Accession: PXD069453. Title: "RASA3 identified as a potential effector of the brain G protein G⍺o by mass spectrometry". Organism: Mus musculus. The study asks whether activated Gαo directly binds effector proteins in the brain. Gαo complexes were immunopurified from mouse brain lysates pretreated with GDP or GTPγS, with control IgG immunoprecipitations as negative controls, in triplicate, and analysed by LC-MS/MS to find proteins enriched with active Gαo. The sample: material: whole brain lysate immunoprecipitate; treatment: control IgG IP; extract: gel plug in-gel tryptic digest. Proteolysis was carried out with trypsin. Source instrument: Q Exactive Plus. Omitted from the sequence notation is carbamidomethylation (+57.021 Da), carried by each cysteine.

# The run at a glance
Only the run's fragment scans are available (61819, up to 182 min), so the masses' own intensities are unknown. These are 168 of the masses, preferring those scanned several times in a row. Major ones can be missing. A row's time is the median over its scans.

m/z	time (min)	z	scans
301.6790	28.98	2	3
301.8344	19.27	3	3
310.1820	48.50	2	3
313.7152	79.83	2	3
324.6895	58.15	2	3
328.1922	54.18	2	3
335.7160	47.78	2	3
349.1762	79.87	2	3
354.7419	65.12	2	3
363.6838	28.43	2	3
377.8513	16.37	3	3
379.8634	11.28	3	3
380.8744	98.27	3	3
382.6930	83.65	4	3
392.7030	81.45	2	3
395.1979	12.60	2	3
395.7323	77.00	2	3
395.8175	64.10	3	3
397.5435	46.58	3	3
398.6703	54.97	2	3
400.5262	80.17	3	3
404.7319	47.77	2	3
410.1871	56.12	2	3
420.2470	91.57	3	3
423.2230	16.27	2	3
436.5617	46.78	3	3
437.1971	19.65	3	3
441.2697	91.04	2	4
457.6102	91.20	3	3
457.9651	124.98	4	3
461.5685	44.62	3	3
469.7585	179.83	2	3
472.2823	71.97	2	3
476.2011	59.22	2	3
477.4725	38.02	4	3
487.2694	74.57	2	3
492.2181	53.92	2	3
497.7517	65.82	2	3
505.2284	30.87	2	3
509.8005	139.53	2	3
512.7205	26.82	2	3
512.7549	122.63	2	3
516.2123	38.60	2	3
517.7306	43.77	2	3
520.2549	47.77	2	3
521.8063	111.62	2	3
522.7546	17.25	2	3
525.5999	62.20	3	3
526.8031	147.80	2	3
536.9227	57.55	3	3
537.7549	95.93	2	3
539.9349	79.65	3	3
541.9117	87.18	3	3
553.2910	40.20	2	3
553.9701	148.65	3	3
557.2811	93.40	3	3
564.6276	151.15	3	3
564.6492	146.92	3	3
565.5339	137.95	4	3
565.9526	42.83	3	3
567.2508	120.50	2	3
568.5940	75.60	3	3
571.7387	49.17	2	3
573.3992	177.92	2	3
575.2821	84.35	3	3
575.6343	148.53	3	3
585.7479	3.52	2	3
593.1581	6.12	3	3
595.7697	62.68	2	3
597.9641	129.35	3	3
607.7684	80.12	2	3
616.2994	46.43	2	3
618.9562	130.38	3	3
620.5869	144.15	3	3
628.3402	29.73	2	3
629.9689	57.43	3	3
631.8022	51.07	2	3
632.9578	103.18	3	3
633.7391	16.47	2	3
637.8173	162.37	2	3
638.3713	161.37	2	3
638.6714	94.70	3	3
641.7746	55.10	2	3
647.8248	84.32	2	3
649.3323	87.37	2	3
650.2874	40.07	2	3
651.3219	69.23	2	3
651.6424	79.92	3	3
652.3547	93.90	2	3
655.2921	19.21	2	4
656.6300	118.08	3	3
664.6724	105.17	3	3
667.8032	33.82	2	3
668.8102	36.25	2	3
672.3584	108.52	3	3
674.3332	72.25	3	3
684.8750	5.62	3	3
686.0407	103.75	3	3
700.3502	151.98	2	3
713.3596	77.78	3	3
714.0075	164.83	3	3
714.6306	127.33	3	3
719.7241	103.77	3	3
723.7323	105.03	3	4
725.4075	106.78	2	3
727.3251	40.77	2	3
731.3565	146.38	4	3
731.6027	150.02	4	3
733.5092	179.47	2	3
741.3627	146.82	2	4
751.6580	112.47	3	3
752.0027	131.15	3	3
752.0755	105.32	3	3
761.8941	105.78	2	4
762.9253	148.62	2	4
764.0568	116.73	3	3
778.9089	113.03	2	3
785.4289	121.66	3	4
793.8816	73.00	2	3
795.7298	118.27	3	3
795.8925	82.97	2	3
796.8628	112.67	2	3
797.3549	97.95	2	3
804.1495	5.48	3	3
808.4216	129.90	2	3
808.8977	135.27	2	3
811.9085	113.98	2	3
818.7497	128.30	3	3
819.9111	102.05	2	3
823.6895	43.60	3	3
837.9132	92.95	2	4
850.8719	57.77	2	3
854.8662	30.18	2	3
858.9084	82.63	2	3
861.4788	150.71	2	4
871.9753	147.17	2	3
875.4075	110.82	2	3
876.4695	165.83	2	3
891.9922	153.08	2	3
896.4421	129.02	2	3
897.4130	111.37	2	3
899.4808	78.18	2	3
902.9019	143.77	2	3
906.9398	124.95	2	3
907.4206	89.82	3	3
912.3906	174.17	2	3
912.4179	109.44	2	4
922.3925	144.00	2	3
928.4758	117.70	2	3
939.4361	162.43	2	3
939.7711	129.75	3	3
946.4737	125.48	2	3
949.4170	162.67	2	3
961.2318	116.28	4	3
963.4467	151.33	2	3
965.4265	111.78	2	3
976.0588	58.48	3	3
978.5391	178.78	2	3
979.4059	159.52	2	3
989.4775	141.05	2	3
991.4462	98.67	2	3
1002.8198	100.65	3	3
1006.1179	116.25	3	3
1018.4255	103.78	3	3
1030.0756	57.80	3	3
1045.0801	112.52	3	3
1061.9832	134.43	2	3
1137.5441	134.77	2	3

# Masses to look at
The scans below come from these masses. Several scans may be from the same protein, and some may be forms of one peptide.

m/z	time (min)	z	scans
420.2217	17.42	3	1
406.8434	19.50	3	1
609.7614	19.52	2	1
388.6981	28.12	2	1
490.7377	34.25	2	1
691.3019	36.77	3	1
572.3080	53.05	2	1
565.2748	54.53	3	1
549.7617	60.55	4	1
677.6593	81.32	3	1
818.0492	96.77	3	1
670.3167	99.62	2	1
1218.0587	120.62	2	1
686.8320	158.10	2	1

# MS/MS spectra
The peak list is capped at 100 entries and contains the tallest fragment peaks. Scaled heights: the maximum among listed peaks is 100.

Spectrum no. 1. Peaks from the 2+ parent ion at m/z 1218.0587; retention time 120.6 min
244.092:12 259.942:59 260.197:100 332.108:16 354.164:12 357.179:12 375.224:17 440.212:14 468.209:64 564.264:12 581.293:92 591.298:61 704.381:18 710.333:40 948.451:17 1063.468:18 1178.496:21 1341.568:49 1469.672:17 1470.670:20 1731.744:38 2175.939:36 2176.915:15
Peak annotations: y2 = 260.20 | b5 = 581.29 | b4 = 468.21 | y5 = 591.30 | y11 = 1341.57 | b6 = 710.33 | b14 = 1731.74 | b18 = 2175.94 | y10 = 1178.50 | y12 iso1 = 1470.67 | y6 = 704.38 | y9 = 1063.47 | y12 = 1469.67 | y3 = 375.22 | y8 = 948.45 | int(SED) = 332.11 | a4 = 440.21 | b3 = 354.16 | b5-NH3 = 564.26 | int(EN) = 244.09 | int(LEN) = 357.18
Peptide: [Gln->pyro-Glu]-QLENLEQQKYDDEDISEDIK (prob. 99%)

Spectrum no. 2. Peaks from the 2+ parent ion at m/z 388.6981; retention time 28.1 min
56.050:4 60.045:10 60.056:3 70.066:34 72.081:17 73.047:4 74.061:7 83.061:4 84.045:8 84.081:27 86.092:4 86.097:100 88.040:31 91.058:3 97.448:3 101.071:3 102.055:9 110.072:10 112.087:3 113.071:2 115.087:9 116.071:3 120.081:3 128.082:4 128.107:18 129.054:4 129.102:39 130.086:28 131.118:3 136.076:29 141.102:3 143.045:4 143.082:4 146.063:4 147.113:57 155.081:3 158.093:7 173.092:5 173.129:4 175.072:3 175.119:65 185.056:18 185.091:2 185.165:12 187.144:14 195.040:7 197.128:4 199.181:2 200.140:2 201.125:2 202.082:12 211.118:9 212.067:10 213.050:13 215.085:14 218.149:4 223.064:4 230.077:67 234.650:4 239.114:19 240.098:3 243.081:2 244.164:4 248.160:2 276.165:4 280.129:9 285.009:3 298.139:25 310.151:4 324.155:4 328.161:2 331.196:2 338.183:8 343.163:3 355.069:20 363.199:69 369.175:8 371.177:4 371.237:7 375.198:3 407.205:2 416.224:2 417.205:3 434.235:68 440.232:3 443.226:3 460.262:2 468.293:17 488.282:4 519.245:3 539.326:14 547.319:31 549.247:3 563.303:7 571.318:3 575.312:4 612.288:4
Peak annotations: imm(L/I) = 86.10 | y3 = 363.20 | y4 = 434.24 | b2 = 230.08 | y1 = 175.12 | a1 = 88.04 | y5 = 547.32 | b2-NH3 = 213.05 | a2 = 202.08 | b2-H2O = 212.07 | imm(S) = 60.05 | y1-NH3 = 158.09 | imm(T) = 74.06 | y2 = 276.17 | imm(R-NH3) = 112.09 | y4-NH3 = 417.21 | b3 = 343.16 | y4-H2O = 416.22
Peptide: DNLASTR (prob. 98%)

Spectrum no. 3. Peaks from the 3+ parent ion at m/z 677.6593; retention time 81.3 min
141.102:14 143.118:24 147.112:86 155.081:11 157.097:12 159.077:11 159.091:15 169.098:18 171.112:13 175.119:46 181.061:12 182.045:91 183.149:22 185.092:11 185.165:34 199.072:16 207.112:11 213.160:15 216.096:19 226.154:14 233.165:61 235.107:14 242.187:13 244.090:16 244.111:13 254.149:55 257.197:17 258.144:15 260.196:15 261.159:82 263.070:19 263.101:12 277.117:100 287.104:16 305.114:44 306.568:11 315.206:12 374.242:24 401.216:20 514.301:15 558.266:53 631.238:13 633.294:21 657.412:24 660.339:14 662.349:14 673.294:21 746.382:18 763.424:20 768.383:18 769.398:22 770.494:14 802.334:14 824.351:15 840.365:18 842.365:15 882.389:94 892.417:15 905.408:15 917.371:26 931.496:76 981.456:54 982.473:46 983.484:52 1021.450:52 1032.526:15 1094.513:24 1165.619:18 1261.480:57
Peak annotations: y10 = 1261.48 | y4 = 558.27 | y1 = 175.12 | y7 = 917.37 | b6 = 657.41 | y5 = 673.29 | b2 = 257.20 | b7 = 770.49 | y6 = 802.33 | y10^2 = 631.24
Peptide: KKPGVFIPSCDEDGYYR (prob. 90%)

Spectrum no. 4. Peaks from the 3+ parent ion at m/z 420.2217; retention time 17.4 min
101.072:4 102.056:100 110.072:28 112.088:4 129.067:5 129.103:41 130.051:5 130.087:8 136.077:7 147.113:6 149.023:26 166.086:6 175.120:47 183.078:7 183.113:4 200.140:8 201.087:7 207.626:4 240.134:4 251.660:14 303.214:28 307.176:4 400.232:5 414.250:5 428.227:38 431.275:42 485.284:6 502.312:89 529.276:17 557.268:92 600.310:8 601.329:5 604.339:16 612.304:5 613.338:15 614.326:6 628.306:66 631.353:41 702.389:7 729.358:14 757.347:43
Peak annotations: imm(E) = 102.06 | b5 = 557.27 | y4 = 502.31 | b6 = 628.31 | y1 = 175.12 | b7 = 757.35 | y3 = 431.28 | y5 = 631.35 | b4 = 428.23 | y2 = 303.21 | a5 = 529.28 | y5-H2O = 613.34 | a7 = 729.36 | y4^2 = 251.66 | a6 = 600.31 | int(AE-H2O) = 183.08 | y6 = 702.39 | int(AE) = 201.09 | y4-NH3 = 485.28 | y5-NH3 = 614.33 | y3-NH3 = 414.25 | a4 = 400.23 | y5-H2O^2 = 307.18 | y3-NH3^2 = 207.63 | imm(R-NH3) = 112.09 | imm(Q) = 101.07
Peptide: ARAEEAEAQKR (prob. 99%)

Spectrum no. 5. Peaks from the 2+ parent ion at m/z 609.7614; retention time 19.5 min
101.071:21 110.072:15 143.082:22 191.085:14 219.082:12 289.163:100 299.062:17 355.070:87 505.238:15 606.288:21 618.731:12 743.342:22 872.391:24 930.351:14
Peak annotations: y2 = 289.16 | y7 = 872.39 | y6 = 743.34 | y5 = 606.29 | imm(Q) = 101.07 | imm(H) = 110.07 | y4 = 505.24 | a2 = 191.09 | b2 = 219.08
Peptide: SMQEHTTDNR (prob. 99%)

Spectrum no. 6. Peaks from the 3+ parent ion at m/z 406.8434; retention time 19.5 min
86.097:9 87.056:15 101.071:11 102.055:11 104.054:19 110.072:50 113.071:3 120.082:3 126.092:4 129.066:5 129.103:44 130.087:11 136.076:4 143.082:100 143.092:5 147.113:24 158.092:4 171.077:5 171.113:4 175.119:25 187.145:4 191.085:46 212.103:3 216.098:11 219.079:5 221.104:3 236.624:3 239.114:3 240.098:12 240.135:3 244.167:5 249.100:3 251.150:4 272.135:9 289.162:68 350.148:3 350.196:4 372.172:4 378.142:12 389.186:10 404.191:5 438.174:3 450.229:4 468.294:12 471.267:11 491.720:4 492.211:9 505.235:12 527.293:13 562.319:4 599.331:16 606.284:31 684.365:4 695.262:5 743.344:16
The same neutral mass as scan 5, in a different charge state and at about the same time. The peaks in common include that scan's b2, y2, y4, y5 and y6.
Peak annotations: y2 = 289.16 | imm(H) = 110.07 | a2 = 191.09 | y5 = 606.28 | y1 = 175.12 | imm(M) = 104.05 | y6 = 743.34 | imm(N) = 87.06 | y4 = 505.24 | imm(Q) = 101.07 | imm(E) = 102.06 | y2-NH3 = 272.14 | y8-NH3^2 = 492.21 | b2 = 219.08 | y3 = 404.19 | y1-NH3 = 158.09 | y8-H2O^2 = 491.72 | y6^2 = 372.17 | int(HT-H2O) = 221.10 | int(HT) = 239.11
Peptide: SMQEHTTDNR (prob. 99%)

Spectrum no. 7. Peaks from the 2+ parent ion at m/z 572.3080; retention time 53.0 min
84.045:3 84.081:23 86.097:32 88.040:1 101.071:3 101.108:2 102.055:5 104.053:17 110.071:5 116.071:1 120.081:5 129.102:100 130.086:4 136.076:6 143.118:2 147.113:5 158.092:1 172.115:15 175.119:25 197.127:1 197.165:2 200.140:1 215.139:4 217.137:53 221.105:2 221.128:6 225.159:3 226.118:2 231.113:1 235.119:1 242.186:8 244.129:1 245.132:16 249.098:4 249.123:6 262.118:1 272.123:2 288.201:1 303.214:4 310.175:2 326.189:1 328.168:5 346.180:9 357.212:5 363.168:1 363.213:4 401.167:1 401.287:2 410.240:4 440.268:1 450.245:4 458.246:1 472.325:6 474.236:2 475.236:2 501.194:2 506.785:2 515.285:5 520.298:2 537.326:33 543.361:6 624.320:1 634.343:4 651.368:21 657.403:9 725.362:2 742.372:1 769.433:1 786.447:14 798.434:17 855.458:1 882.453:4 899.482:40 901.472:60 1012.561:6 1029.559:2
Peak annotations: a2 = 217.14 | y7 = 899.48 | y4 = 537.33 | imm(L/I) = 86.10 | y1 = 175.12 | imm(K-NH3) = 84.08 | y5 = 651.37 | imm(M) = 104.05 | y6 = 798.43 | b2 = 245.13 | b3 = 346.18 | int(TF) = 249.12 | y8 = 1012.56 | int(TF-CO) = 221.13 | b3-H2O = 328.17 | imm(F) = 120.08 | imm(H) = 110.07 | y2 = 303.21 | y5-NH3 = 634.34 | y7-NH3 = 882.45 | y7^2 = 450.25 | int(LT) = 215.14 | int(PHK) = 363.21 | y4-NH3 = 520.30 | y8^2 = 506.79 | imm(K) = 101.11 | b4-H2O = 475.24 | int(TFN) = 363.17 | int(FN) = 262.12 | y3 = 440.27 | int(LT-H2O) = 197.13 | int(PH) = 235.12 | y5^2 = 326.19 | int(TF-H2O) = 231.11 | y1-NH3 = 158.09
Peptide: MLTFNPHKR (prob. 99%)

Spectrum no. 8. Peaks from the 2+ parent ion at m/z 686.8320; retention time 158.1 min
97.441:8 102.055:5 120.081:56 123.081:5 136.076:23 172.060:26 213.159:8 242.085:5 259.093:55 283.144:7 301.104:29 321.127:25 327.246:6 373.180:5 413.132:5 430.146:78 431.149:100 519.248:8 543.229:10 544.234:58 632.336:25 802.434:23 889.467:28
Peak annotations: imm(F) = 120.08 | y9 = 889.47 | b2 = 321.13 | y6 = 632.34 | imm(Y) = 136.08 | y8 = 802.43 | y5 = 519.25 | imm(E) = 102.06
Peptide: [Acetyl]-MFYSGLLTEGGR (prob. 90%)

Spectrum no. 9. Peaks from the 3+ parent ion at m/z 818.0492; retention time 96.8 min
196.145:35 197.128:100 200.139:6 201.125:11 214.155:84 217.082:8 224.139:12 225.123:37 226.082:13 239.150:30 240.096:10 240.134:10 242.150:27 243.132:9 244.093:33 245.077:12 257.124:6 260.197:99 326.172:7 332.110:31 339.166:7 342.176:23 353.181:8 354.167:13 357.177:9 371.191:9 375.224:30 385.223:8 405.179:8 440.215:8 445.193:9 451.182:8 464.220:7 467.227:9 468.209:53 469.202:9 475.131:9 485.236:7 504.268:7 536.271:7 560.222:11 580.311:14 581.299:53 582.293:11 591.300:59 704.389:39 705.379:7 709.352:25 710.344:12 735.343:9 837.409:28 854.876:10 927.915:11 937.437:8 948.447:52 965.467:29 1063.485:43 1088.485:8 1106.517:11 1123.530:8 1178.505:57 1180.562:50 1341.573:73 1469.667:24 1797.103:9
Compared with scan 1, the neutral mass is about 17.02 Da heavier. Recurring here: that scan's y3, y5, y6, y8, y9, y10, y11 and y12. Shifted by that mass: scan 1's b3 to 371.19, b4 to 485.24.
Peak annotations: y2 = 260.20 | a2 = 214.16 | y11 = 1341.57 | y5 = 591.30 | y10 = 1178.51 | b4-NH3 = 468.21 | b5-NH3 = 581.30 | y8 = 948.45 | y9 = 1063.49 | y6 = 704.39 | b2-NH3 = 225.12 | int(EN) = 244.09 | int(SED) = 332.11 | y3 = 375.22 | b8-H2O = 965.47 | b7-H2O = 837.41 | b2 = 242.15 | b6-H2O = 709.35 | y12 = 1469.67 | b5-H2O = 580.31 | b3-NH3 = 354.17 | int(EN-H2O) = 226.08 | b6-NH3 = 710.34 | int(DE) = 245.08 | b2-H2O = 224.14 | int(IS) = 201.13 | y15^2 = 927.92 | y14-NH3^2 = 854.88 | int(EDIS) = 445.19 | b3 = 371.19 | int(LEN) = 357.18 | int(DDED) = 475.13 | y12^2 = 735.34 | b4-H2O = 467.23 | int(LE) = 243.13 | b3-H2O = 353.18 | int(SE) = 217.08 | y4 = 504.27 | int(LEN-H2O) = 339.17 | b4 = 485.24 | int(QQ) = 257.12
Peptide: QLENLEQQKYDDEDISEDIK (prob. 99%)

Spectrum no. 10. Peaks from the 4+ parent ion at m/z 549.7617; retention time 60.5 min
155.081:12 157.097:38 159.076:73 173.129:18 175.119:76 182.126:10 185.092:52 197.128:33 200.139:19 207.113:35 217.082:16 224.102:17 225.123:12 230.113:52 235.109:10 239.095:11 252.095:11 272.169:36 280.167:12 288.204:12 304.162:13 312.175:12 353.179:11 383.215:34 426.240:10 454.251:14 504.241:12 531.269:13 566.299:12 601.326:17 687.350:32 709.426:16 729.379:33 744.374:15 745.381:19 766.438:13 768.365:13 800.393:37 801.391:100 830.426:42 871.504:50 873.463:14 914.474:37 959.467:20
Peak annotations: y1 = 175.12 | b2 = 159.08 | b3 = 230.11 | y8 = 830.43 | y3 = 383.22 | y7 = 729.38 | y9 = 959.47 | y4 = 454.25 | y15^2 = 768.37 | int(PPAS) = 353.18
Peptide: SAAYNGPPASPSHETGAFAHAR (prob. 90%)

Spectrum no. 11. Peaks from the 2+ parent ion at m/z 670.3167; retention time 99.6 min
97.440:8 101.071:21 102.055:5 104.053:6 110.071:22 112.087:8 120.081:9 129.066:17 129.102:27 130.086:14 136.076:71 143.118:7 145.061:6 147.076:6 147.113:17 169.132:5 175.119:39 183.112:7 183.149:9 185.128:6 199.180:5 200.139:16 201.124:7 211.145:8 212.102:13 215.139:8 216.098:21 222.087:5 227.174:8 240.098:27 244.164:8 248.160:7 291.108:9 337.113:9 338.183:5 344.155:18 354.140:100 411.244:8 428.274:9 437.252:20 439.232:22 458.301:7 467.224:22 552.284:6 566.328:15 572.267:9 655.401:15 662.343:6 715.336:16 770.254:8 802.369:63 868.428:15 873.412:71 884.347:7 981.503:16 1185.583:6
Peak annotations: b3 = 354.14 | y7 = 873.41 | imm(Y) = 136.08 | y6 = 802.37 | y1 = 175.12 | b2 = 240.10 | a4 = 439.23 | b4 = 467.22 | imm(Q) = 101.07 | y3 = 437.25 | y5 = 715.34 | a2 = 212.10 | b3-NH3 = 337.11 | imm(R-NH3) = 112.09 | int(LA) = 185.13 | y4 = 552.28 | b2-H2O = 222.09
Peptide: [Gln->pyro-Glu]-QQNLASYDYVR (prob. 99%)

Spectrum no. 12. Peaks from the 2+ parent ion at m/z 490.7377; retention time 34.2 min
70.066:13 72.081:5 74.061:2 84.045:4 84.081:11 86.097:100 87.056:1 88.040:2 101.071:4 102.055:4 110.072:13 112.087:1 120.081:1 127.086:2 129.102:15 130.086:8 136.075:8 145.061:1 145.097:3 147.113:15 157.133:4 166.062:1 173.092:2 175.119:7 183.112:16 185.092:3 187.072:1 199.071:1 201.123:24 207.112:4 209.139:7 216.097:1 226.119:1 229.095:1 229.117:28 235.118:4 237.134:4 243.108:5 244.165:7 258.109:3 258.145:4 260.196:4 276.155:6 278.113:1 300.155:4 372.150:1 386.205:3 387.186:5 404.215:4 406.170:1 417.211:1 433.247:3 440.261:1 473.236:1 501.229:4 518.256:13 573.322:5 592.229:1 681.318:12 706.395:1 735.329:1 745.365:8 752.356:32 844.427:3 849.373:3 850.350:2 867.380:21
Peak annotations: imm(L/I) = 86.10 | y6 = 752.36 | b2 = 229.12 | a2 = 201.12 | y7 = 867.38 | y1-H2O = 129.10 | y1 = 147.11 | y4 = 518.26 | y5 = 681.32 | imm(K-NH3) = 84.08 | y1-NH3 = 130.09 | imm(Y) = 136.08 | y2 = 276.16 | int(NQ) = 243.11 | y3-NH3 = 387.19 | imm(E) = 102.06 | imm(E-H2O) = 84.05 | b3 = 300.16 | y2-H2O = 258.15 | y4-NH3 = 501.23 | y3 = 404.22 | imm(Q) = 101.07 | int(QE) = 258.11 | y3-H2O = 386.21 | y7-H2O = 849.37 | y7-NH3 = 850.35 | imm(D) = 88.04 | int(YN) = 278.11 | int(NQE) = 372.15 | int(YNQ) = 406.17 | int(DA) = 187.07 | imm(N) = 87.06 | y6-NH3 = 735.33
Peptide: LDAYNQEK (prob. 99%)

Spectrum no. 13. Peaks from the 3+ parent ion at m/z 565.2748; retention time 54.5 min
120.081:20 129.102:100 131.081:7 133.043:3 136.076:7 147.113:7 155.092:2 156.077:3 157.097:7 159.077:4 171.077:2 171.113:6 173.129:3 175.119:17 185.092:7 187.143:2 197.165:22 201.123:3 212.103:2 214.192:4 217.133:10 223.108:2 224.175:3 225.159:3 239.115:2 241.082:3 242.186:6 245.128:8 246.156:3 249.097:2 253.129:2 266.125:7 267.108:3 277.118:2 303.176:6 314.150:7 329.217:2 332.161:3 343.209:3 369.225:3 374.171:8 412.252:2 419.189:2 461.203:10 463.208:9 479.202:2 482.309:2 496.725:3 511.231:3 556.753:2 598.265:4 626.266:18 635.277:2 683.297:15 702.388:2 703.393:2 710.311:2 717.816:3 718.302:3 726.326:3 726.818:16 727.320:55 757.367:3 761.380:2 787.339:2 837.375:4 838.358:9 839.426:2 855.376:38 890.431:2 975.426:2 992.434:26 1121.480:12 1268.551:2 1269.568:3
Peak annotations: y5 = 727.32 | y6 = 855.38 | y7 = 992.43 | imm(F) = 120.08 | y4 = 626.27 | y1 = 175.12 | y11^2 = 726.82 | y10^2 = 683.30 | y8 = 1121.48 | int(PF-CO) = 217.13 | int(SPFE) = 461.20 | y3 = 463.21 | y6-NH3 = 838.36 | int(PF) = 245.13 | int(PFE) = 374.17 | int(SP) = 185.09 | int(HQ) = 266.13 | int(SPF-H2O) = 314.15 | int(SP-CO) = 157.10 | imm(Y) = 136.08 | y2 = 303.18 | b2 = 242.19 | a2 = 214.19 | y6-H2O = 837.38 | b2-NH3 = 225.16 | int(PFEH) = 511.23 | int(SPF) = 332.16 | y11-NH3^2 = 718.30 | y11-H2O^2 = 717.82 | int(EH) = 267.11 | int(IS-CO) = 173.13 | y7^2 = 496.73 | b2-H2O = 224.18 | imm(C(cam)) = 133.04 | int(IS) = 201.12 | int(EH-CO) = 239.12 | y9 = 1268.55 | int(EH-H2O) = 249.10 | b6 = 702.39 | b3 = 329.22 | y6-H2O^2 = 419.19 | int(FE) = 277.12
Peptide: KISPFEHQTYCQR (prob. 99%)

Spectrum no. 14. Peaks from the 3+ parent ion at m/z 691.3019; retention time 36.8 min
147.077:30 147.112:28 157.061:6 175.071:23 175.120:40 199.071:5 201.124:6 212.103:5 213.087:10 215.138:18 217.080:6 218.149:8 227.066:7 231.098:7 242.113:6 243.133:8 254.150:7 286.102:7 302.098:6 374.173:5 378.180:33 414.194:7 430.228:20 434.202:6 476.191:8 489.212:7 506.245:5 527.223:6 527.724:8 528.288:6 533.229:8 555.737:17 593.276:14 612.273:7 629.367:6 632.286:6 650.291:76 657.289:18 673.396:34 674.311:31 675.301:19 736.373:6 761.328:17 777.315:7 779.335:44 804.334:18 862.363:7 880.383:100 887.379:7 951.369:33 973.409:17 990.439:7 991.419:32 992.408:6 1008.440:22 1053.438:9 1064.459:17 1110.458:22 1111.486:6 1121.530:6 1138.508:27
Peak annotations: y8 = 880.38 | y6 = 650.29 | y7 = 779.34 | b8 = 951.37 | y3 = 378.18 | y9-NH3 = 991.42 | a2 = 147.08 | y1 = 147.11 | b2 = 175.07 | y9 = 1008.44 | b6 = 675.30 | b7 = 804.33 | b6-H2O = 657.29 | y7-H2O = 761.33 | b9 = 1064.46 | y5 = 593.28 | int(TE-H2O) = 213.09 | y2 = 218.15 | b8^2 = 476.19 | int(TE) = 231.10 | b8-CH4SO = 887.38 | y4-NH3 = 489.21 | y9-H2O = 990.44 | y8-H2O = 862.36 | b3-H2O = 286.10 | y6-H2O = 632.29 | int(SE) = 217.08 | y10 = 1121.53 | b2-H2O = 157.06 | y2-NH3 = 201.12 | y4 = 506.25 | int(SE-H2O) = 199.07
Peptide: SSEDKQEM[Oxidation]LQTEGSQCAK (prob. 99%)

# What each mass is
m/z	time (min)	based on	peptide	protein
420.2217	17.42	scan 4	ARAEEAEAQKR	Plec
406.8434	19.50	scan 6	SMQEHTTDNR	Synj1
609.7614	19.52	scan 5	SMQEHTTDNR	Synj1
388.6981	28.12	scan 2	DNLASTR	Vps53
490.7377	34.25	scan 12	LDAYNQEK	Fdps
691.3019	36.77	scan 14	SSEDKQEM[Oxidation]LQTEGSQCAK	Atp6v1h
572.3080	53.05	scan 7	MLTFNPHKR	Mapk1 (or a close relative)
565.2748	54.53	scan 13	KISPFEHQTYCQR	Mapk1 (or a close relative)
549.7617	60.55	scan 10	SAAYNGPPASPSHETGAFAHAR	Mark1
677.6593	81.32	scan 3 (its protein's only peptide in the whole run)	KKPGVFIPSCDEDGYYR	Spock2 (rests on one peptide)
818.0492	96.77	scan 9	QLENLEQQKYDDEDISEDIK	Atp6v1h
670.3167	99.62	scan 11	[Gln->pyro-Glu]-QQNLASYDYVR	Plec
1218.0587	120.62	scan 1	[Gln->pyro-Glu]-QLENLEQQKYDDEDISEDIK	Atp6v1h
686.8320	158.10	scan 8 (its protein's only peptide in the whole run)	[Acetyl]-MFYSGLLTEGGR	Nrip3 (rests on one peptide)

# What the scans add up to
- Scans 1, 9 and 14: 2 peptides of V-type proton ATPase subunit H (Atp6v1h, Q8BVE3). These scans cover residues 58-75 and 317-336 of its 483 residues.
- Scans 4 and 11: 2 peptides of Plectin (Plec, Q9QXS1). These scans cover residues 1625-1635 and 3778-3788 of its 4691 residues.
- Scans 7 and 13: 2 peptides of Mitogen-activated protein kinase 1 (Mapk1, P63085). These scans cover residues 53-65 and 291-299 of its 358 residues. Each could also come from a close relative.